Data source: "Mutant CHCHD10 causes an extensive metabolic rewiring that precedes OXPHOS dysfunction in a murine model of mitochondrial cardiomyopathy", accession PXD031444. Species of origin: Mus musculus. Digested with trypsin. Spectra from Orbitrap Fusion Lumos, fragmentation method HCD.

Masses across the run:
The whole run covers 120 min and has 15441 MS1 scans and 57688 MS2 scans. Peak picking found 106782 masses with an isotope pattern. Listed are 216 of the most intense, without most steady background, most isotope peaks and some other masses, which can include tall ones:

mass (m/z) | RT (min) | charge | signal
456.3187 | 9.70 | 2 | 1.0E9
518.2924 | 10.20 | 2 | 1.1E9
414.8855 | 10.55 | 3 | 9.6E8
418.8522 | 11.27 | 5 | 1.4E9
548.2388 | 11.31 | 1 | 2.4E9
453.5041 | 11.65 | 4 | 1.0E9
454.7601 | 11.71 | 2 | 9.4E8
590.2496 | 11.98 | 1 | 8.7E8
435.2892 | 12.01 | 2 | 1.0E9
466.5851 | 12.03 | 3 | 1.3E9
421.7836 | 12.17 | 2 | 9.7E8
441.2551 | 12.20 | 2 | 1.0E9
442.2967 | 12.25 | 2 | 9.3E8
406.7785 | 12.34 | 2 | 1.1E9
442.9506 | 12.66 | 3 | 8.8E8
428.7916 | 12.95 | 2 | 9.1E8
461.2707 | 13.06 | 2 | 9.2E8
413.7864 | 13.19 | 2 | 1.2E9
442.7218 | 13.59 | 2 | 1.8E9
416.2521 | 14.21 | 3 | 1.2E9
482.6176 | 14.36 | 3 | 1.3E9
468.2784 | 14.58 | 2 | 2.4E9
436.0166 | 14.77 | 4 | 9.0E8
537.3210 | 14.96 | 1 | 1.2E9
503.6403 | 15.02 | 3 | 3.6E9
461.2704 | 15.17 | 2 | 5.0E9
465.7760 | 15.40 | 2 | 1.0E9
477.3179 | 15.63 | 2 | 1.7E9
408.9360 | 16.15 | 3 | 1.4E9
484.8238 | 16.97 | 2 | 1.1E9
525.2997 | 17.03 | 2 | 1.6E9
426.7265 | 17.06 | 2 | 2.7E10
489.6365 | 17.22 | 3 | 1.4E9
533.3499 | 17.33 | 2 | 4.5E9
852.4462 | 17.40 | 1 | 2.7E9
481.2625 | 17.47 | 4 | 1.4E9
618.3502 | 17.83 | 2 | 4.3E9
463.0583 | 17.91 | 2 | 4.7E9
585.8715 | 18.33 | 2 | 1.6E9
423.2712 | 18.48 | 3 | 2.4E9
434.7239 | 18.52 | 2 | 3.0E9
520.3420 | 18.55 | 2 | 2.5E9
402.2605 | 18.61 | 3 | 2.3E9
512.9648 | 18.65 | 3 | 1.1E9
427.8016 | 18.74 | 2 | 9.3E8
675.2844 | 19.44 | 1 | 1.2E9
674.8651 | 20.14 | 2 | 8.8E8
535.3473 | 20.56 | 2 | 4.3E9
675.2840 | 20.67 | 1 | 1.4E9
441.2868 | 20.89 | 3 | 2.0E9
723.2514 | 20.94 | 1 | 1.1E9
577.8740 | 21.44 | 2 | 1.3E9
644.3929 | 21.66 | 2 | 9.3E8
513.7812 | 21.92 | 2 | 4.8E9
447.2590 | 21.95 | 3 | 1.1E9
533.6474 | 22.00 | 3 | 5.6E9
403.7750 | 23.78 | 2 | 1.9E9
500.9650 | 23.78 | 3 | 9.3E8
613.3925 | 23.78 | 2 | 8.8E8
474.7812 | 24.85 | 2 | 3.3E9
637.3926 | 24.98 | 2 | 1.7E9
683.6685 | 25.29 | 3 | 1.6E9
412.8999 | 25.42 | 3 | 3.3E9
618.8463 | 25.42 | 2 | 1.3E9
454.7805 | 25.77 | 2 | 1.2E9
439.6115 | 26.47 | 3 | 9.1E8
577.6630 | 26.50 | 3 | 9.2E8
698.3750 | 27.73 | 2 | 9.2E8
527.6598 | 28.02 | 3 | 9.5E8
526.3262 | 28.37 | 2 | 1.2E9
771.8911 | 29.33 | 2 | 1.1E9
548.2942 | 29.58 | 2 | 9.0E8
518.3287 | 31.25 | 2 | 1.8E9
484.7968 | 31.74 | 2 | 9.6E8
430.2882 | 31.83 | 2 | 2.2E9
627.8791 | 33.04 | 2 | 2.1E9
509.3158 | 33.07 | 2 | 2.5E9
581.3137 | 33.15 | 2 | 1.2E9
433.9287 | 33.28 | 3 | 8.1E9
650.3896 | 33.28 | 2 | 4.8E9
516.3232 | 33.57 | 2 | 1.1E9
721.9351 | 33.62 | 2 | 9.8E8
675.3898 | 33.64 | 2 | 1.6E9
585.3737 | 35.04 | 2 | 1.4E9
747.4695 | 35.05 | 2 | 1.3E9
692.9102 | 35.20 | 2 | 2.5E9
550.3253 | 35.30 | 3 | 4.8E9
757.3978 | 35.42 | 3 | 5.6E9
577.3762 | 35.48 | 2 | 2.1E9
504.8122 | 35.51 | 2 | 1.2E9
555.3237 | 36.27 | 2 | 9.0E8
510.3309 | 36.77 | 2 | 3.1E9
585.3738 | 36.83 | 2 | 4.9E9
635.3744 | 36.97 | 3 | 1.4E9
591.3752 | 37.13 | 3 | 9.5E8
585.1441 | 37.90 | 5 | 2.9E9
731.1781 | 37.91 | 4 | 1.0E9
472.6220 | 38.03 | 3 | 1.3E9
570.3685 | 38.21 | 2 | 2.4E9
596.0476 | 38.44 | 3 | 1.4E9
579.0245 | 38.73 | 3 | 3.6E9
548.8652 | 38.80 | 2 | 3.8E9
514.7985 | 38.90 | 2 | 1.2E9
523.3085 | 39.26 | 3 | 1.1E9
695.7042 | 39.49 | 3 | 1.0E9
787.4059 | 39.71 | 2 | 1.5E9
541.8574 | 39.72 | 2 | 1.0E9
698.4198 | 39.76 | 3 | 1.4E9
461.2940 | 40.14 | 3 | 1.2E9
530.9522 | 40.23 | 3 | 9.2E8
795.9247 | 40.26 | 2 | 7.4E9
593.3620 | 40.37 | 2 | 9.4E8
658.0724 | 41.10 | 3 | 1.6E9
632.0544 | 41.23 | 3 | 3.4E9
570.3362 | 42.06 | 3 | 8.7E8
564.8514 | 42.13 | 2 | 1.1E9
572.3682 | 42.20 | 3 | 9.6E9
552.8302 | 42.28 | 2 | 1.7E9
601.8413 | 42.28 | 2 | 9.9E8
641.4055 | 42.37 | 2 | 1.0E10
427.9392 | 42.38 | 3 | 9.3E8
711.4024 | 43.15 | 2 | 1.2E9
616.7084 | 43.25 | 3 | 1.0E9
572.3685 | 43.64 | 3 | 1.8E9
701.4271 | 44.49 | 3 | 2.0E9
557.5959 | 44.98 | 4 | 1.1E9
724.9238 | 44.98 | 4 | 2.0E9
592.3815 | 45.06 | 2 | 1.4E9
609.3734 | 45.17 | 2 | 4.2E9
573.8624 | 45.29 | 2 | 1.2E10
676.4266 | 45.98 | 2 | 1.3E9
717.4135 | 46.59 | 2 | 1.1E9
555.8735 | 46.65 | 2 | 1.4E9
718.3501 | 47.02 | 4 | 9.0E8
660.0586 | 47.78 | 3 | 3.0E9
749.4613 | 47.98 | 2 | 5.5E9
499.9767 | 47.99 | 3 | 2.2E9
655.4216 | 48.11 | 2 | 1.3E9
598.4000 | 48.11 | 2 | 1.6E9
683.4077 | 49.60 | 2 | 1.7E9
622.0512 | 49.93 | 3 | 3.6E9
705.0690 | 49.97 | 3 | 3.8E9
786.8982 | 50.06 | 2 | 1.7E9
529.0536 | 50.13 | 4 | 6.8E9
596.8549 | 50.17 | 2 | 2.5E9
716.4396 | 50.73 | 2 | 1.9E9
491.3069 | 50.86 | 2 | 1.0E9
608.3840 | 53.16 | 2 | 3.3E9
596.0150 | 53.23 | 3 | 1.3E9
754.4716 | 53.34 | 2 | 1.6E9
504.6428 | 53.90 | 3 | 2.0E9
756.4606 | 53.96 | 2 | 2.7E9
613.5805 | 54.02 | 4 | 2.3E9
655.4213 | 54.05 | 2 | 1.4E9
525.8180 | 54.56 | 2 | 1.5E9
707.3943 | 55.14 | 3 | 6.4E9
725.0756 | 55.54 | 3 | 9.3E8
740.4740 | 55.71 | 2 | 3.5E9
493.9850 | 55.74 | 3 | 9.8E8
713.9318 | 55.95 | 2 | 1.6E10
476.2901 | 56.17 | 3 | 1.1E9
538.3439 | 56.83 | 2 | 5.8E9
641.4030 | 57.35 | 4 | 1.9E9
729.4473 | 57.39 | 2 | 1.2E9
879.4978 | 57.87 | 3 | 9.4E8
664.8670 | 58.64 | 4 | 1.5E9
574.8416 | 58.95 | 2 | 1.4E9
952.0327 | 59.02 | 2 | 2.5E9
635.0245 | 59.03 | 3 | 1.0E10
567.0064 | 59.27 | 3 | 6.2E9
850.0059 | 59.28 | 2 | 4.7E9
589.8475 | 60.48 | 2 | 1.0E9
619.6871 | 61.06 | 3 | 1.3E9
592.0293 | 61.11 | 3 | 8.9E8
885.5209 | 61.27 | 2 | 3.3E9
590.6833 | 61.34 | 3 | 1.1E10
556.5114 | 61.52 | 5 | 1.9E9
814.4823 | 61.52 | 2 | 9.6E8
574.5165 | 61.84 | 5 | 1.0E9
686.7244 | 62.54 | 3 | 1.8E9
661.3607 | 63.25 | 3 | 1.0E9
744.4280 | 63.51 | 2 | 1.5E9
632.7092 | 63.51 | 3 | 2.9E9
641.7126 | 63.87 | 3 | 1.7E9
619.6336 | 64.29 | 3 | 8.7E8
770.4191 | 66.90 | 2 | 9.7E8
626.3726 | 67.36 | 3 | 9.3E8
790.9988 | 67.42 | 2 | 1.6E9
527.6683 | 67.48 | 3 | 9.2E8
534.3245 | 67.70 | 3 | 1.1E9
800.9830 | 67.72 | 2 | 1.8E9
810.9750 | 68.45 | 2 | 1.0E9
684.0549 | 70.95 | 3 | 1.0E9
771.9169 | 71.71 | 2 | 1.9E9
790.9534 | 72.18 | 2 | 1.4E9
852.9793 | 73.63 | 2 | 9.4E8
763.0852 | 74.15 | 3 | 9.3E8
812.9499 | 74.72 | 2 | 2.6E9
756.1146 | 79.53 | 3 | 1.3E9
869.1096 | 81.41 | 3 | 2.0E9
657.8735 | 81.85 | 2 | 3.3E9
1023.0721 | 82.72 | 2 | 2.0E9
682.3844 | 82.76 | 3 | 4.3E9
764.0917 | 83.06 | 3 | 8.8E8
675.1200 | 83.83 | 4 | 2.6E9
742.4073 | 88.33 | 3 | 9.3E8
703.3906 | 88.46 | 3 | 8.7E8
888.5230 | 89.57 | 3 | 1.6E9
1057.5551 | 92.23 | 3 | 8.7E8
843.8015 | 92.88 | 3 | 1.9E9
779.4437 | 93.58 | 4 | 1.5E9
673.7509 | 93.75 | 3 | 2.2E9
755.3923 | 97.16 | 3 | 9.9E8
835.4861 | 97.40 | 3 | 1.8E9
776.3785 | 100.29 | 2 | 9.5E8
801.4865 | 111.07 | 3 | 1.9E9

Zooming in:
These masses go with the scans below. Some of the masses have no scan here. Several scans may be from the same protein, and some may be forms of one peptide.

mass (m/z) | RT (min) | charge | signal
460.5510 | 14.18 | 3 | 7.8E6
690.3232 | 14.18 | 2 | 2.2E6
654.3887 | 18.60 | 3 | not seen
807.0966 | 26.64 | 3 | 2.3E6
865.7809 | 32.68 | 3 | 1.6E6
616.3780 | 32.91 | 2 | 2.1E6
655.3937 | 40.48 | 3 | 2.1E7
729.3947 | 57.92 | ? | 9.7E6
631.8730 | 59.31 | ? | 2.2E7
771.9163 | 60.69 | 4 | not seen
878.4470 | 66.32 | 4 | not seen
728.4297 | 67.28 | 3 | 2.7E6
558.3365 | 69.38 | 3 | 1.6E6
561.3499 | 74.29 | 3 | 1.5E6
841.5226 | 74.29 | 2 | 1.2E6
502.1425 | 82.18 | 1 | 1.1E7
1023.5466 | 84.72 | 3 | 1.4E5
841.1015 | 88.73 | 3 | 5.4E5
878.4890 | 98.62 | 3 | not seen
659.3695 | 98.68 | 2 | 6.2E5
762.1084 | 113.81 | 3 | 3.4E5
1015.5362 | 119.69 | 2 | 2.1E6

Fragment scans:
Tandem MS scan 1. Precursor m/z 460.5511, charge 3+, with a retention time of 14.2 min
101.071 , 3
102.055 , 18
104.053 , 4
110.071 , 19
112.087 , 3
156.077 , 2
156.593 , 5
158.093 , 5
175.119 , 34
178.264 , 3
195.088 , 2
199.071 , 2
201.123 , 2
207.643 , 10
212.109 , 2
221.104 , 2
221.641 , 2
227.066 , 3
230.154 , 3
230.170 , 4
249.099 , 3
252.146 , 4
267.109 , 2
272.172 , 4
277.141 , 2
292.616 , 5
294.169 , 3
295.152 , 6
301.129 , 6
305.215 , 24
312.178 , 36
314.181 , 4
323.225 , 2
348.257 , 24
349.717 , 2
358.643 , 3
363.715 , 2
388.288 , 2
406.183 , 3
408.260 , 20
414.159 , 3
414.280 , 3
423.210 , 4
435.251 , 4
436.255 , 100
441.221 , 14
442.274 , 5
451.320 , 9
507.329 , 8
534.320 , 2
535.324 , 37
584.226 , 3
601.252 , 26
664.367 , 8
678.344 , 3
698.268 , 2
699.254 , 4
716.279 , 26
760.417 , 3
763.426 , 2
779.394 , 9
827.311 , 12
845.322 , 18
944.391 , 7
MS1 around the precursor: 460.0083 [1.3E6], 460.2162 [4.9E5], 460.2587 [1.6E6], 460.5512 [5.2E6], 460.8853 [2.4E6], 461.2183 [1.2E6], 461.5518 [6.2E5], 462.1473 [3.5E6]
What it could be:
- (+304.21)-MVEDC(+57.02)EHR (99%)
Peak assignments:
175.119  y1
312.178  y2
156.593  y2^2
441.221  y3
601.252  y4
301.129  y4^2
716.279  y5
358.643  y5^2
845.322  y6
944.391  y7
436.255  b1
535.324  b2
664.367  b3
779.394  b4
158.093  y1-17
294.169  y2-18
295.152  y2-17
423.210  y3-18
212.109  y3-18^2
584.226  y4-17
292.616  y4-17^2
698.268  y5-18
699.254  y5-17
827.311  y6-18
414.159  y6-18^2
408.260  a1
507.329  a2
249.099  internal EH-18
267.109  internal EH
102.055  E immonium
104.053  M immonium
110.071  H immonium
112.087  R-17 immonium
305.215  whole tag

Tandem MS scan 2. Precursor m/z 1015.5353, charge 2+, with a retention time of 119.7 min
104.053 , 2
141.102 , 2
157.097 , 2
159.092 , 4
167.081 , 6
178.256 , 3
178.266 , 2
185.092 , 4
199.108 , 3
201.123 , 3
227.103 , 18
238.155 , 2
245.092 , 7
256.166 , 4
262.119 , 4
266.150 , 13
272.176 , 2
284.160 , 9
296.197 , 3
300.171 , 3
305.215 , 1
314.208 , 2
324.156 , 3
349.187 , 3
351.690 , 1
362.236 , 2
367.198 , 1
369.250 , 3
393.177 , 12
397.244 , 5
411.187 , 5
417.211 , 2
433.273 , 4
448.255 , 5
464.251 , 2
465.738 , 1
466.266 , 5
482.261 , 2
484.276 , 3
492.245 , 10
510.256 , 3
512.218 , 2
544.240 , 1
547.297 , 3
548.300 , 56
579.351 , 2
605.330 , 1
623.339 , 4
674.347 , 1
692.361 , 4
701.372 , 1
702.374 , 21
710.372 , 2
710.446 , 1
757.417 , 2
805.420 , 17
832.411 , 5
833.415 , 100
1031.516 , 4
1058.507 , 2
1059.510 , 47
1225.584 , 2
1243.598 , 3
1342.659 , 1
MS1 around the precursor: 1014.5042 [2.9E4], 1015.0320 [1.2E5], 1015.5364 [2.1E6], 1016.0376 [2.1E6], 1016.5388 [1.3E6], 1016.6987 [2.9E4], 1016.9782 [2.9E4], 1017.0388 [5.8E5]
What it could be:
- (+304.21)-GADPGMPEPSVLSLLWG (99%)
Peak assignments:
262.119  y2
362.236  b1
433.273  b2
548.300  b3
702.374  b5
833.415  b6
1059.510  b8
1243.598  b10
1342.659  b11
1225.584  b10-18
805.420  a6
1031.516  a8
157.097  internal PS-28
167.081  internal PS-18
185.092  internal PS
199.108  internal PE-28
201.123  internal LS
227.103  internal PE
266.150  internal PSV-18
272.176  internal LW-28
284.160  internal PSV
296.197  internal LSL-18
300.171  internal LW
314.208  internal LSL
324.156  internal PEP
397.244  internal PSVL
411.187  internal PEPS
484.276  internal PSVLS
510.256  internal PEPSV
512.218  internal PGMPE
623.339  internal PEPSVL
104.053  M immonium
159.092  W immonium
305.215  whole tag

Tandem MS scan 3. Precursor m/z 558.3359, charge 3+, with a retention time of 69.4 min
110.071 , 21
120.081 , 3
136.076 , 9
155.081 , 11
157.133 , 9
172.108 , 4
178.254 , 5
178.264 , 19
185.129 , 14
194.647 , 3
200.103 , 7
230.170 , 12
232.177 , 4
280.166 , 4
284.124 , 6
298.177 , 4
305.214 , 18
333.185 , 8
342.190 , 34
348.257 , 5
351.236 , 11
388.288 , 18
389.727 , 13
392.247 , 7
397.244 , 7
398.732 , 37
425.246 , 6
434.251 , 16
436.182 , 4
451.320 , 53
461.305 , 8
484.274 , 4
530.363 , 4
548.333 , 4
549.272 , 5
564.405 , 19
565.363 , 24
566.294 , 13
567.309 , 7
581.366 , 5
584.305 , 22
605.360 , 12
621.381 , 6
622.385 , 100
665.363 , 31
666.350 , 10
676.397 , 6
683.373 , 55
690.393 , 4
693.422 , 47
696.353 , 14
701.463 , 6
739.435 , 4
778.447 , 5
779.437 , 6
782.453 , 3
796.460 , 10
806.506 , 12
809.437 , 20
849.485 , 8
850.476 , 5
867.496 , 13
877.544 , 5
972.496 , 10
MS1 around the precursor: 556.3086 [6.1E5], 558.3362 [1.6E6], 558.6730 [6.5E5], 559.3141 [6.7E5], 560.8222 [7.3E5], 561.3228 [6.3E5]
What it could be:
- QASPSIVIALAGNK(+304.21) (99%)
Peak assignments:
451.320  y1
565.363  y2
622.385  y3
693.422  y4
806.506  y5
877.544  y6
200.103  b2
584.305  b6
683.373  b7
796.460  b8
867.496  b9
548.333  y2-17
605.360  y3-17
676.397  y4-17
566.294  b6-18
665.363  b7-18
666.350  b7-17
778.447  b8-18
779.437  b8-17
849.485  b9-18
172.108  a2
157.133  internal IA-28
185.129  internal IA
280.166  internal PSI-18
298.177  internal PSI
397.244  internal PSIV
581.366  internal PSIVIA
305.214  whole tag

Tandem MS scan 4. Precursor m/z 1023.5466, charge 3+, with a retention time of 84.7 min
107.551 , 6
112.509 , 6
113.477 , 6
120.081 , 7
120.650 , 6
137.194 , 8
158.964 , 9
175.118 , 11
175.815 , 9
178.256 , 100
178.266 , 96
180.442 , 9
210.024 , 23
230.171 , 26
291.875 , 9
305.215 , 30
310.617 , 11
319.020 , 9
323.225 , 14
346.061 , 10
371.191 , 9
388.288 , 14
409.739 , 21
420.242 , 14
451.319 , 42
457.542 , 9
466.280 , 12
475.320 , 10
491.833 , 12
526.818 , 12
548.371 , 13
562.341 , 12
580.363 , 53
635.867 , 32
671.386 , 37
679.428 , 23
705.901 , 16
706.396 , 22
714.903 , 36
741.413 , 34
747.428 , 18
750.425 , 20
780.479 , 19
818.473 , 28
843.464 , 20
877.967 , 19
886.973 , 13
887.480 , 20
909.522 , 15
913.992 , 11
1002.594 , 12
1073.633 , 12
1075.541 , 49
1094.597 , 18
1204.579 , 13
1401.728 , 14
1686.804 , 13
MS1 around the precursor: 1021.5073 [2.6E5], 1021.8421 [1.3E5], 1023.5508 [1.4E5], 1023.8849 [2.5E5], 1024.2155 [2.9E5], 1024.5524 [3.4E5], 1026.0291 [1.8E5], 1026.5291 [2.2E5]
What it could be:
- (+304.21)-DK(+304.21)AEAFASAWSAMGQETVEK(+304.21) (99%)
Peak assignments:
451.319  y1
580.363  y2
679.428  y3
780.479  y4
909.522  y5
1094.597  y7
420.242  b1
526.818  b4^2
562.341  b5^2
635.867  b6^2
671.386  b7^2
714.903  b8^2
750.425  b9^2
843.464  b10^2
886.973  b11^2
705.901  b8-18^2
706.396  b8-17^2
741.413  b9-18^2
877.967  b11-18^2
913.992  b12-17^2
120.081  F immonium
305.215  whole tag
887.480  b11^2 M+1

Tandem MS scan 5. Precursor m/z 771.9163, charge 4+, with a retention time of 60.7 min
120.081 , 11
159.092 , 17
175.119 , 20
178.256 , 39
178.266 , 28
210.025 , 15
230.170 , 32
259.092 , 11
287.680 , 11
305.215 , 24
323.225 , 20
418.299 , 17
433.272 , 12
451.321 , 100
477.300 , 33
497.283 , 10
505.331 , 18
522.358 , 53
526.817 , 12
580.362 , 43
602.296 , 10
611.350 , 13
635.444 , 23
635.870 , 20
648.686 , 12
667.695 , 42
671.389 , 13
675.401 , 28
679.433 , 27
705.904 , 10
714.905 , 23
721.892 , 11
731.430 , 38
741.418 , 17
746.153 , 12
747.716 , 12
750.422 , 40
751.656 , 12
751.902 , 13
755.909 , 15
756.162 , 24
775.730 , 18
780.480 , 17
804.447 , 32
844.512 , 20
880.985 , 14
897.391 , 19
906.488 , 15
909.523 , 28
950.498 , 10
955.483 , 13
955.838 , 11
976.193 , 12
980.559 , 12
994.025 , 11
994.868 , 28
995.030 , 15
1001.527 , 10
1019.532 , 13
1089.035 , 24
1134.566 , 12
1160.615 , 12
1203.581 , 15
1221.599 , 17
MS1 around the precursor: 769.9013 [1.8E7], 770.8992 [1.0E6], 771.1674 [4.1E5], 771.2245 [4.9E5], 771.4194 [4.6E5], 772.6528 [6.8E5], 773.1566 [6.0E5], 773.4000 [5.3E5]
Compared with scan 4, this peptide measures about 16.02 Da heavier. Recurring here: that scan's b7^2, b8^2, b9^2, y1, y2, y3, y4 and y5.
What it could be:
- (+304.21)-DK(+304.21)AEAFASAWSAM(+15.99)GQETVEK(+304.21) (90%)
Peak assignments:
451.321  y1
580.362  y2
679.433  y3
780.480  y4
909.523  y5
526.817  b4^2
635.870  b6^2
671.389  b7^2
714.905  b8^2
750.422  b9^2
705.904  b8-18^2
741.418  b9-18^2
755.909  precursor-64^4
120.081  F immonium
159.092  W immonium
305.215  whole tag
756.162  precursor-64^4 M+1

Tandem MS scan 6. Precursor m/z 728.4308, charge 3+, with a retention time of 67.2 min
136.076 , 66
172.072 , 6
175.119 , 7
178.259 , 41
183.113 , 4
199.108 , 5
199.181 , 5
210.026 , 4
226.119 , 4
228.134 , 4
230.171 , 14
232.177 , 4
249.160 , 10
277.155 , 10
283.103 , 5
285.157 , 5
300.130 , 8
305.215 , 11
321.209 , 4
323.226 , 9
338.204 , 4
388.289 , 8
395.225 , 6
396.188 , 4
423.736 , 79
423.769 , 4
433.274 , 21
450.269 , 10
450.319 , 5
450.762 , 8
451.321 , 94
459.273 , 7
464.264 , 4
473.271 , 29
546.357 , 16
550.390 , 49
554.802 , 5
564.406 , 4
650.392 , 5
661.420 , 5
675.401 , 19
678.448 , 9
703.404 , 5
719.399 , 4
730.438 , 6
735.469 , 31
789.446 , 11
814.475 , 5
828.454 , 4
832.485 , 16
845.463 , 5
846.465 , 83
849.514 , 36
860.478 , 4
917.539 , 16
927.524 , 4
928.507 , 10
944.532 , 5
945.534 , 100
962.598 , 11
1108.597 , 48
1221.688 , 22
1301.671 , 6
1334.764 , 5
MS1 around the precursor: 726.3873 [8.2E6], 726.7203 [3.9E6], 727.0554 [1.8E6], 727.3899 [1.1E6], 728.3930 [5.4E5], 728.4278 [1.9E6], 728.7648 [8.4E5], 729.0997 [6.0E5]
What it could be:
- (+304.21)-QIENGVYLINGQVK(+304.21) (99%)
Peak assignments:
451.321  y1
550.390  y2
678.448  y3
735.469  y4
849.514  y5
962.598  y6
433.274  b1
546.357  b2
675.401  b3
789.446  b4
846.465  b5
945.534  b6
1108.597  b7
1221.688  b8
1334.764  b9
661.420  y3-17
832.485  y5-17
828.454  b5-18
927.524  b6-18
928.507  b6-17
917.539  a6
172.072  internal NG
228.134  internal IN
249.160  internal YL-28
277.155  internal YL
285.157  internal ING
300.130  internal NGQ
136.076  Y immonium
305.215  whole tag

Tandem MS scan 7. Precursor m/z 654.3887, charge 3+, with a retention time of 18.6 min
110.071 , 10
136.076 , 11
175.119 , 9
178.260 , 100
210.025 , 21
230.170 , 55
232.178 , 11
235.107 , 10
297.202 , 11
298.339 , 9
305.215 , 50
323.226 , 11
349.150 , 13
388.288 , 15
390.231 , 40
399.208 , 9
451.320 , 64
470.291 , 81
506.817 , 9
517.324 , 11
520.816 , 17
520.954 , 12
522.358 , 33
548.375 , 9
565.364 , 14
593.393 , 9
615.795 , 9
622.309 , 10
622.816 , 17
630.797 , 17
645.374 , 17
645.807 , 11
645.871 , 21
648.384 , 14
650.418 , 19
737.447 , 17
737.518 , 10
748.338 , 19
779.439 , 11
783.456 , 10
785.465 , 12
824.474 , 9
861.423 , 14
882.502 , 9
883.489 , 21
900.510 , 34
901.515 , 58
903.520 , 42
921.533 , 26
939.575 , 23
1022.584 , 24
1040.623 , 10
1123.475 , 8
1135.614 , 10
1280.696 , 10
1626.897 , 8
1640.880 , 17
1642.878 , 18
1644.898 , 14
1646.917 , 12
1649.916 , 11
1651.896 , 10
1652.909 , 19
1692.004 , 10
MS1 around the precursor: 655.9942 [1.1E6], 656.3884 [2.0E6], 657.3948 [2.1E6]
What it could be:
- (+304.21)-K(+304.21)SDTPSSGAAK(+304.21) (99%)
Peak assignments:
451.320  y1
522.358  y2
593.393  y3
297.202  y3^2
650.418  y4
737.447  y5
824.474  y6
921.533  y7
1022.584  y8
737.518  b1
939.575  b3
470.291  b3^2
1040.623  b4
520.816  b4^2
903.520  y7-18
648.384  precursor-18^3
305.215  whole tag

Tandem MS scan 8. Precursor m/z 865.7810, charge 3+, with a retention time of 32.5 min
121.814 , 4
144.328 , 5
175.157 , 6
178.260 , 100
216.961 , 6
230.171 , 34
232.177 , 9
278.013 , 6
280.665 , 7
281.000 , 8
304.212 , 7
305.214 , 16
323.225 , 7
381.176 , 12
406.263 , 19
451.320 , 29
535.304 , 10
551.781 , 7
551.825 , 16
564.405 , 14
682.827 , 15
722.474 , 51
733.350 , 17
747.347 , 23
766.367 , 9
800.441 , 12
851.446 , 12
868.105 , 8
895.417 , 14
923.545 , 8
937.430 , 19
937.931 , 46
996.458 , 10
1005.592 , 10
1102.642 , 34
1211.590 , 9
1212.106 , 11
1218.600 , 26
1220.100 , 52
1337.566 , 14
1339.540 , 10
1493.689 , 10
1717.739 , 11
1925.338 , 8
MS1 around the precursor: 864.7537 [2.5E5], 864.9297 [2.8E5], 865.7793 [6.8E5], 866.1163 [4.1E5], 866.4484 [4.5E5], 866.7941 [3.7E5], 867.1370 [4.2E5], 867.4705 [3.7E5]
What it could be:
- (+304.21)-TEC(+57.02)AETPRDEPPADGTLK(+304.21) (99%)
Peak assignments:
451.320  y1
564.405  y2
722.474  y4
1005.592  y7
1102.642  y8
551.825  y8^2
800.441  y12^2
406.263  b1
535.304  b2
766.367  b4
895.417  b5
996.458  b6
682.827  b9^2
1493.689  b10
747.347  b10^2
937.430  b14^2
381.176  internal PPAD
305.214  whole tag

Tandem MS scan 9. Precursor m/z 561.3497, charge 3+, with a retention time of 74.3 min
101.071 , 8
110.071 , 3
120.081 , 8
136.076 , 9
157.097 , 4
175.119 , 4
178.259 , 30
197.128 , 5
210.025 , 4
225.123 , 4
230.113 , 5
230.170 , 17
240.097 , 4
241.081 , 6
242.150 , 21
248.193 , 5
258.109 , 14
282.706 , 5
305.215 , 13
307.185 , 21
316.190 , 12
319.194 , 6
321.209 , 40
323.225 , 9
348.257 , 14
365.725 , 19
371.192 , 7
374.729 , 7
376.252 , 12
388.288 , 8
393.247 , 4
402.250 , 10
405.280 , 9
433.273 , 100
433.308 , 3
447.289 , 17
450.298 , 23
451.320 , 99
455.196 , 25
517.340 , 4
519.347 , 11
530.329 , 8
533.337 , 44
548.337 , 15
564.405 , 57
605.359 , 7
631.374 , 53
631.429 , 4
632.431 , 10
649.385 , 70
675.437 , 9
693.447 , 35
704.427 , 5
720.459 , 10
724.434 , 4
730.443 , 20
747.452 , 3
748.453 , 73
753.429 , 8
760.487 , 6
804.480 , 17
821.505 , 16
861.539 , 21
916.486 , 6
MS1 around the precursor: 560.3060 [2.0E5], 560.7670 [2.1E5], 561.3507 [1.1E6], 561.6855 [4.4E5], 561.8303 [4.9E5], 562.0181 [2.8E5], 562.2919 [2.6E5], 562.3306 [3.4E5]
What it could be:
- (+304.21)-AATTVLQELK(+304.21) (99%)
Peak assignments:
451.320  y1
564.405  y2
282.706  y2^2
693.447  y3
821.505  y4
376.252  b1
447.289  b2
548.337  b3
649.385  b4
748.453  b5
861.539  b6
433.308  y1-18
675.437  y3-18
804.480  y4-17
402.250  y4-18^2
530.329  b3-18
631.374  b4-18
730.443  b5-18
348.257  a1
720.459  a5
230.113  internal QE-28
240.097  internal QE-18
242.150  internal LQ
258.109  internal QE
371.192  internal LQE
101.071  Q immonium
305.215  whole tag

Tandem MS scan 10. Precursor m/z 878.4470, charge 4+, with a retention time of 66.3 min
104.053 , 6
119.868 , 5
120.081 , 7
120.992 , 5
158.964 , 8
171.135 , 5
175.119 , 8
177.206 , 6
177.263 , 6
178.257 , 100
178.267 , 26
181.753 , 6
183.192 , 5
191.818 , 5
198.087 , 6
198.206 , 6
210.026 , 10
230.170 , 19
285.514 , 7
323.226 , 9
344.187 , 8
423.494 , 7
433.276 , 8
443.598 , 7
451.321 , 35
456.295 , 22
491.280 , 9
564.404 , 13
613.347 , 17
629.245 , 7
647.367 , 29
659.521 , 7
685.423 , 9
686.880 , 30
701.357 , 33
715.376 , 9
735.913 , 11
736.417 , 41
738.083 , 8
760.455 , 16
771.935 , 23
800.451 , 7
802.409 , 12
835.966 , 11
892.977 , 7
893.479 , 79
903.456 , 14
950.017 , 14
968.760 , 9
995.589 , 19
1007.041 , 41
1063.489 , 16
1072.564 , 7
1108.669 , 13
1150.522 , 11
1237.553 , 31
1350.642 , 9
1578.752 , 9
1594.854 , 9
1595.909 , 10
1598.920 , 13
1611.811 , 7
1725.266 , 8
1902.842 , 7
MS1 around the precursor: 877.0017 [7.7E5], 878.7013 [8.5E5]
What it could be: no reliable match
A peptide near this m/z would explain some peaks: (+304.21)-GAVDIPAAASFK(+304.21)/2 at m/z 878.02, with b2 433.276, y1 451.321, b4 647.367, y3 685.423, b5 760.455, y7 995.589, y8 1108.669

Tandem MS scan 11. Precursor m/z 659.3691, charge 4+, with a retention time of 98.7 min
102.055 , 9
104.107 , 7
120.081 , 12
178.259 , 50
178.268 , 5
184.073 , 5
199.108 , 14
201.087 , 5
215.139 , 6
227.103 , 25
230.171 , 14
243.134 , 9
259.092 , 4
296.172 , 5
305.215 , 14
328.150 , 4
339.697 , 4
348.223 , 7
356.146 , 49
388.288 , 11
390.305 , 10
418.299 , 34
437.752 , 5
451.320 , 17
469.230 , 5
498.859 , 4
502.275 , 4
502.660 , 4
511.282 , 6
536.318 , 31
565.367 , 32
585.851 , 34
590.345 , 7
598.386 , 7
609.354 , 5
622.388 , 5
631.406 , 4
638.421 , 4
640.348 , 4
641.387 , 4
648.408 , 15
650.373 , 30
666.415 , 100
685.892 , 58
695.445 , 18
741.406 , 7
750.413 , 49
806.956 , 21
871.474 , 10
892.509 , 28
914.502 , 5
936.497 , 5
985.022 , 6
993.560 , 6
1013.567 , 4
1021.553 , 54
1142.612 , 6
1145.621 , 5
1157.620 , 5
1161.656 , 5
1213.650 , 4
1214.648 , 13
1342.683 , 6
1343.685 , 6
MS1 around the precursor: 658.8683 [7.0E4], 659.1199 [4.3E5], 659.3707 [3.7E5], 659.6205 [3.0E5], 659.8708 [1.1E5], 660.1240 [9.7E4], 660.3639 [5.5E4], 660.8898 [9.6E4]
What it could be:
- (+304.21)-IFTPEELEAEVGRYPFK(+304.21) isolated at M+1 (99%)
Peak assignments:
451.320  y1
598.386  y2
695.445  y3
348.223  y3^2
536.318  y6^2
585.851  y7^2
650.373  y8^2
685.892  y9^2
750.413  y10^2
806.956  y11^2
871.474  y12^2
418.299  b1
565.367  b2
666.415  b3
892.509  b5
1021.553  b6
741.406  y10-18^2
648.408  b3-18
390.305  a1
638.421  a3
993.560  a6
199.108  internal TP
201.087  internal EA
215.139  internal EL-28
227.103  internal PE
243.134  internal EL
259.092  internal EE
328.150  internal TPE
356.146  internal PEE
469.230  internal PEEL
102.055  E immonium
120.081  F immonium
305.215  whole tag

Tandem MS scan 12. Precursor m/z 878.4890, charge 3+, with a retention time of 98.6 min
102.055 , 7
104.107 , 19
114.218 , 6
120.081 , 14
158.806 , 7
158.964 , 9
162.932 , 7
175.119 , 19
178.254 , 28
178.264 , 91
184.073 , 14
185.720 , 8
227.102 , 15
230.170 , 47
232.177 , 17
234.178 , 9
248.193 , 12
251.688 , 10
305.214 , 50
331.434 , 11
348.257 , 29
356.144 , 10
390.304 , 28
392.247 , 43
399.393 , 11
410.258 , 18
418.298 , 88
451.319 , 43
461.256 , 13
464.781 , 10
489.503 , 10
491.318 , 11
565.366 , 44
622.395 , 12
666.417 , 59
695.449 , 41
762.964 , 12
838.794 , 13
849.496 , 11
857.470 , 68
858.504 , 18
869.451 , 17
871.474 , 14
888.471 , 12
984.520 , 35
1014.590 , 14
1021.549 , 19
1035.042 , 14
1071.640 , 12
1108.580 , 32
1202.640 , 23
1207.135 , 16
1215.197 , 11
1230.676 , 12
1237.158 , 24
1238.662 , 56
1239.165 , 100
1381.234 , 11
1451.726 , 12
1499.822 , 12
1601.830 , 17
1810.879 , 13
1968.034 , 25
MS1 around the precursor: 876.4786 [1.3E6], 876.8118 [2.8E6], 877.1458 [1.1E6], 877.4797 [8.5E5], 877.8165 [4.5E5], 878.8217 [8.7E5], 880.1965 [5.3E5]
What it could be:
- (+304.21)-IFTPEELEAEVGRYPFK(+304.21) (99%)
Peak assignments:
451.319  y1
695.449  y3
858.504  y4
1499.822  y10
871.474  y12^2
1968.034  y14
984.520  y14^2
1035.042  y15^2
1108.580  y16^2
418.298  b1
565.366  b2
666.417  b3
1021.549  b6
888.471  b13^2
1601.830  b12-18
390.304  a1
356.144  internal PEE
102.055  E immonium
120.081  F immonium
305.214  whole tag

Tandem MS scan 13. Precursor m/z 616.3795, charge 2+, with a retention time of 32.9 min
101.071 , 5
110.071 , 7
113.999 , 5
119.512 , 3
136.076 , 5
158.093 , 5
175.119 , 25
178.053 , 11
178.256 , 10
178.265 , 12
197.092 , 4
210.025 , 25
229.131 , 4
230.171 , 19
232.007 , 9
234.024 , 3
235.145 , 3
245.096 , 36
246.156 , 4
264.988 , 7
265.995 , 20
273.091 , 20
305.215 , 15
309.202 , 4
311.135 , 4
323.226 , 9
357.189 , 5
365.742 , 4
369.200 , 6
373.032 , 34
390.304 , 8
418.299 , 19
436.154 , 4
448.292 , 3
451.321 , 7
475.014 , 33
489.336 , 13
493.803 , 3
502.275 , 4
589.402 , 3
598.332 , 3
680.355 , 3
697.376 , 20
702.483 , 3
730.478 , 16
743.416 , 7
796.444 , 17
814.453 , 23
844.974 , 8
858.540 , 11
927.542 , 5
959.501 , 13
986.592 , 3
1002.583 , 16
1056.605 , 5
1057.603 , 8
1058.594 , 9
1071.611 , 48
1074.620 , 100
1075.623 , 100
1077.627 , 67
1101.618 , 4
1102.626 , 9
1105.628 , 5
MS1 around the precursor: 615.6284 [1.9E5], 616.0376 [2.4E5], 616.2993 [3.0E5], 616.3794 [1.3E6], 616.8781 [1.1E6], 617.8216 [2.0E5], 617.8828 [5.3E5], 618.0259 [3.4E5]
What it could be:
- (+304.21)-LAQIQQAR (99%)
Peak assignments:
175.119  y1
246.156  y2
502.275  y4
743.416  y6
814.453  y7
418.299  b1
489.336  b2
730.478  b4
858.540  b5
986.592  b6
158.093  y1-17
229.131  y2-17
357.189  y3-17
598.332  y5-17
390.304  a1
589.402  a3
702.483  a4
101.071  Q immonium
305.215  whole tag

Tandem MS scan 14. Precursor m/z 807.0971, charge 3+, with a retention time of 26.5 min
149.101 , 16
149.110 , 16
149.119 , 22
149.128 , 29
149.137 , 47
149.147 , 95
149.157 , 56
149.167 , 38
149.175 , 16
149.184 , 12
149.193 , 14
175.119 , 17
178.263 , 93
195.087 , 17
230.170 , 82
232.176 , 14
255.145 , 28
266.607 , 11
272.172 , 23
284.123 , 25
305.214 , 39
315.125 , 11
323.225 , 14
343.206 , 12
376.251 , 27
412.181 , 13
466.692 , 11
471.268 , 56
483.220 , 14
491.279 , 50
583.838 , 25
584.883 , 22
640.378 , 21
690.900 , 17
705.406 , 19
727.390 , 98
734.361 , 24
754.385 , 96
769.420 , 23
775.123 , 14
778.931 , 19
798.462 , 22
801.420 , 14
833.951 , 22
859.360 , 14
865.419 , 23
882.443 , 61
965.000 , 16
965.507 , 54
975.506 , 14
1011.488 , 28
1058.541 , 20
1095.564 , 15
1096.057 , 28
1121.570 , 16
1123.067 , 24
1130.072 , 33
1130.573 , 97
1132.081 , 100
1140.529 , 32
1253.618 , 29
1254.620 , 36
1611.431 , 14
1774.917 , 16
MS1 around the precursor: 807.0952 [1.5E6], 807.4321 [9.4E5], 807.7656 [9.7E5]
What it could be:
- (+304.21)-ADNEK(+304.21)LEEQPGEQAPR (99%)
Peak assignments:
175.119  y1
272.172  y2
343.206  y3
471.268  y4
754.385  y7
882.443  y8
1011.488  y9
1140.529  y10
1253.618  y11
965.000  y14^2
376.251  b1
491.279  b2
734.361  b4
583.838  b5^2
640.378  b6^2
769.420  b8^2
255.145  y2-17
865.419  y8-17
801.420  precursor-17^3
284.123  internal PGE
412.181  internal EQPG
483.220  internal PGEQA
305.214  whole tag
1254.620  y11 M+1

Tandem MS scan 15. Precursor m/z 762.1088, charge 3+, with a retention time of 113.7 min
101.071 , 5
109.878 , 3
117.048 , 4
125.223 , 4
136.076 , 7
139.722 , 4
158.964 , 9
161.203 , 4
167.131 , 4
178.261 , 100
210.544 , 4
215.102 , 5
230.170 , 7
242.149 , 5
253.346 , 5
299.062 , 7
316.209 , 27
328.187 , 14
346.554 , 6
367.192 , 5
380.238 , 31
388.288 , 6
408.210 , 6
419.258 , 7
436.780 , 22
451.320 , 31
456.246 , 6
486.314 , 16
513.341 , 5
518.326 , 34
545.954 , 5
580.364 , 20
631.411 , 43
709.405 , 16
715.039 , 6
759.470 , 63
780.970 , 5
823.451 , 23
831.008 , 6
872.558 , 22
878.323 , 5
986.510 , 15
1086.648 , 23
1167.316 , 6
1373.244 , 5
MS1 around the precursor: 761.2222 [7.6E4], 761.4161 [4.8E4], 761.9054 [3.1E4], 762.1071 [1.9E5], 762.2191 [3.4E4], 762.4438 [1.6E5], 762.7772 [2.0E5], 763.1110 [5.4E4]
What it could be:
- (+304.21)-NVIQLVDVLYNEEK(+304.21) (99%)
Peak assignments:
451.320  y1
580.364  y2
709.405  y3
823.451  y4
986.510  y5
419.258  b1
518.326  b2
631.411  b3
759.470  b4
872.558  b5
1086.648  b7
215.102  internal VD
242.149  internal IQ
328.187  internal LVD
456.246  internal QLVD
101.071  Q immonium
136.076  Y immonium

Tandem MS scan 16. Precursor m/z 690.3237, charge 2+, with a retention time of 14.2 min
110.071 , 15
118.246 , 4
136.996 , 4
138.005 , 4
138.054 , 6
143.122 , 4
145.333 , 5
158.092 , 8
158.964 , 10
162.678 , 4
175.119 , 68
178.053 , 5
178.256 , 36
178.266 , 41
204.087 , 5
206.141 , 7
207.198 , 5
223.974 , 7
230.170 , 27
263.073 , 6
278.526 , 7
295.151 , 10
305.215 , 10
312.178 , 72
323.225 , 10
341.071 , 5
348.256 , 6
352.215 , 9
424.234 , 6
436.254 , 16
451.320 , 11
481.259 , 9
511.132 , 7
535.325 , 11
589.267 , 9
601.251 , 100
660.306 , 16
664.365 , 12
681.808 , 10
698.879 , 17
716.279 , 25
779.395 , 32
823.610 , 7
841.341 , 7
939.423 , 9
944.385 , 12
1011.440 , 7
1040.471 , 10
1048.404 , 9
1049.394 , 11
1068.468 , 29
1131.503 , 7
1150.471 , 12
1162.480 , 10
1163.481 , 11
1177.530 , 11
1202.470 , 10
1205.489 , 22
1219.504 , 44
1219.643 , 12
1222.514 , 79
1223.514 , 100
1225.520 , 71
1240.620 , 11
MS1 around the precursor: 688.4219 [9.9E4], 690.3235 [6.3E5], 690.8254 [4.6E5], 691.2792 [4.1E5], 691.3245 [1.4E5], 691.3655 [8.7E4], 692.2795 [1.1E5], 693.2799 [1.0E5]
The same neutral mass as scan 1, in a different charge state and at about the same time. The peaks in common include scan 1's b2, b3, b4, y1, y2, y4, y5 and y7.
What it could be:
- (+304.21)-MVEDC(+57.02)EHR (99%)
Peak assignments:
175.119  y1
312.178  y2
601.251  y4
716.279  y5
944.385  y7
436.254  b1
535.325  b2
664.365  b3
779.395  b4
939.423  b5
1068.468  b6
158.092  y1-17
295.151  y2-17
1040.471  a6
681.808  precursor-17^2
110.071  H immonium
305.215  whole tag

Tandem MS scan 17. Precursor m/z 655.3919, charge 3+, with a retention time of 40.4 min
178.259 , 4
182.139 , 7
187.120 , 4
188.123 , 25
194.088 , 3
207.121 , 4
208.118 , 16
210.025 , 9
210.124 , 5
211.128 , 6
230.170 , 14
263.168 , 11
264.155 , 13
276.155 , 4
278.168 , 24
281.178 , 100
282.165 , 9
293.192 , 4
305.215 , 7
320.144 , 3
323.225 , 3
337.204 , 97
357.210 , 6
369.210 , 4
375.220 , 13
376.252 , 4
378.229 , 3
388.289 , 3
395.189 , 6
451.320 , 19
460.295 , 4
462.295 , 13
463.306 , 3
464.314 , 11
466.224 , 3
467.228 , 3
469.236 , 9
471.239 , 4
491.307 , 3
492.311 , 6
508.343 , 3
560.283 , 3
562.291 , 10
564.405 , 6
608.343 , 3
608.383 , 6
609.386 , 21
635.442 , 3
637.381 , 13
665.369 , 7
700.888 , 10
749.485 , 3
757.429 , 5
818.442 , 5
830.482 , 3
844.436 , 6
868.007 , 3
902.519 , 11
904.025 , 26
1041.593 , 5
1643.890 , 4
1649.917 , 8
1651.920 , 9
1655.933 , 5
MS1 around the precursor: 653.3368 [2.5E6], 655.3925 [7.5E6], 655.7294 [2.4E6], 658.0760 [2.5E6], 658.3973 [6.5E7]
What it could be:
- (+304.21)-AK(+304.21)DYENAIK(+304.21) (90%)
Peak assignments:
451.320  y1
564.405  y2
635.442  y3
749.485  y4
1041.593  y6
376.252  b1
462.295  b3^2
608.343  b5^2
665.369  b6^2
700.888  b7^2
757.429  b8^2
305.215  whole tag

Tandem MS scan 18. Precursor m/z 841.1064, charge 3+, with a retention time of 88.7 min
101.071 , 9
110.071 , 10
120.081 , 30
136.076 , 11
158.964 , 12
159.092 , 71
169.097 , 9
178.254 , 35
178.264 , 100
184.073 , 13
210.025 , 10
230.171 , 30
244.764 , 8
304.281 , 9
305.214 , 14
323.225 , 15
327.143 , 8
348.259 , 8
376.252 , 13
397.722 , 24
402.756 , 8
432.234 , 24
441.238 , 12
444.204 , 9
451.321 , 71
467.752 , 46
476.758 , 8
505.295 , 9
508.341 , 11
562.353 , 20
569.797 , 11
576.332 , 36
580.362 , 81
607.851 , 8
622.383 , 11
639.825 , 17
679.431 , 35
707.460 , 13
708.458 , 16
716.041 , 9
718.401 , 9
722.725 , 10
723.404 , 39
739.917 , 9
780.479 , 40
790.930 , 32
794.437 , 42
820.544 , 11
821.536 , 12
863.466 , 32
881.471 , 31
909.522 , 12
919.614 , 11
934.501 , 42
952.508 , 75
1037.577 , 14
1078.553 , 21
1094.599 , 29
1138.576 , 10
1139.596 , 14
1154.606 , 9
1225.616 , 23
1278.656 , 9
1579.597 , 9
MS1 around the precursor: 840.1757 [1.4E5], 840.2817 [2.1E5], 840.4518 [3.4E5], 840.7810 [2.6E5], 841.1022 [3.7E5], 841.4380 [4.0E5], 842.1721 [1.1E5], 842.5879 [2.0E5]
Relative to scan 4, the neutral mass is about 547.32 Da lighter. Shared peaks include scan 4's y1, y2, y3, y4, y5 and y7.
What it could be:
- (+304.21)-AEAFASAWSAMGQETVEK(+304.21) (99%)
Peak assignments:
451.321  y1
580.362  y2
679.431  y3
780.479  y4
909.522  y5
1037.577  y6
1094.599  y7
376.252  b1
505.295  b2
576.332  b3
723.404  b4
794.437  b5
881.471  b6
952.508  b7
1138.576  b8
1225.616  b9
562.353  y2-18
863.466  b6-18
934.501  b7-18
1278.656  b10-18
348.259  a1
101.071  Q immonium
120.081  F immonium
159.092  W immonium
305.214  whole tag

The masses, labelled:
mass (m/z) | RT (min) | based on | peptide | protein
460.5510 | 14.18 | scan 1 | (+304.21)-MVEDC(+57.02)EHR | Glg1
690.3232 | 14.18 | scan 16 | (+304.21)-MVEDC(+57.02)EHR | Glg1
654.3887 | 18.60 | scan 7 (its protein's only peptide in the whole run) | (+304.21)-K(+304.21)SDTPSSGAAK(+304.21) | Myo18b (rests on one peptide)
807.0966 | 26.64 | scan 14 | (+304.21)-ADNEK(+304.21)LEEQPGEQAPR | Hdgfl2
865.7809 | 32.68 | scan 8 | (+304.21)-TEC(+57.02)AETPRDEPPADGTLK(+304.21) | Ppp5c
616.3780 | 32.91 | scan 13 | (+304.21)-LAQIQQAR | Stau2
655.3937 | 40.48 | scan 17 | (+304.21)-AK(+304.21)DYENAIK(+304.21) | Ppp5c
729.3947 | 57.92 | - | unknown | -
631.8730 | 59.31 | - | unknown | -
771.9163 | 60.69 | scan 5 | (+304.21)-DK(+304.21)AEAFASAWSAM(+15.99)GQETVEK(+304.21) | Commd10
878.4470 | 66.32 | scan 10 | unknown | -
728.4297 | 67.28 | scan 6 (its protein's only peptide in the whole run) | (+304.21)-QIENGVYLINGQVK(+304.21) | Odr4 (rests on one peptide)
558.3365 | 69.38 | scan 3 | QASPSIVIALAGNK(+304.21) | Rab5b
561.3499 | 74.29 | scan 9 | (+304.21)-AATTVLQELK(+304.21) | Stau2
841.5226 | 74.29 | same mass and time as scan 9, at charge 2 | (+304.21)-AATTVLQELK(+304.21) | Stau2
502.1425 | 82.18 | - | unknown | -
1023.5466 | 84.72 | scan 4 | (+304.21)-DK(+304.21)AEAFASAWSAMGQETVEK(+304.21) | Commd10
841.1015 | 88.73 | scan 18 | (+304.21)-AEAFASAWSAMGQETVEK(+304.21) | Commd10
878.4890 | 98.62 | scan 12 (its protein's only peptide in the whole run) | (+304.21)-IFTPEELEAEVGRYPFK(+304.21) | Hspa13 (rests on one peptide)
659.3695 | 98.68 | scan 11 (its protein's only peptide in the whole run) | (+304.21)-IFTPEELEAEVGRYPFK(+304.21) isolated at M+1 | Hspa13 (rests on one peptide)
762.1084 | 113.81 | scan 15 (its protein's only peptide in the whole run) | (+304.21)-NVIQLVDVLYNEEK(+304.21) | Stk11 (rests on one peptide)
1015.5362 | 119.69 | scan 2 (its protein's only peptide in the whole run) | (+304.21)-GADPGMPEPSVLSLLWG | Tomm7 (rests on one peptide)

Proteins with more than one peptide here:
- Scans 4, 5 and 18: 2 peptides of COMM domain-containing protein 10 (Commd10, Q8JZY2). These scans cover residues 104-123 of its 202 residues.
- Scans 8 and 17: 2 peptides of Serine/threonine-protein phosphatase 5 (Ppp5c, Q60676). These scans cover residues 9-26 and 41-49 of its 499 residues.
- Scans 9 and 13: 2 peptides of Double-stranded RNA-binding protein Staufen homolog 2 (Stau2, Q8CJ67). These scans cover residues 264-273 and 312-319 of its 570 residues.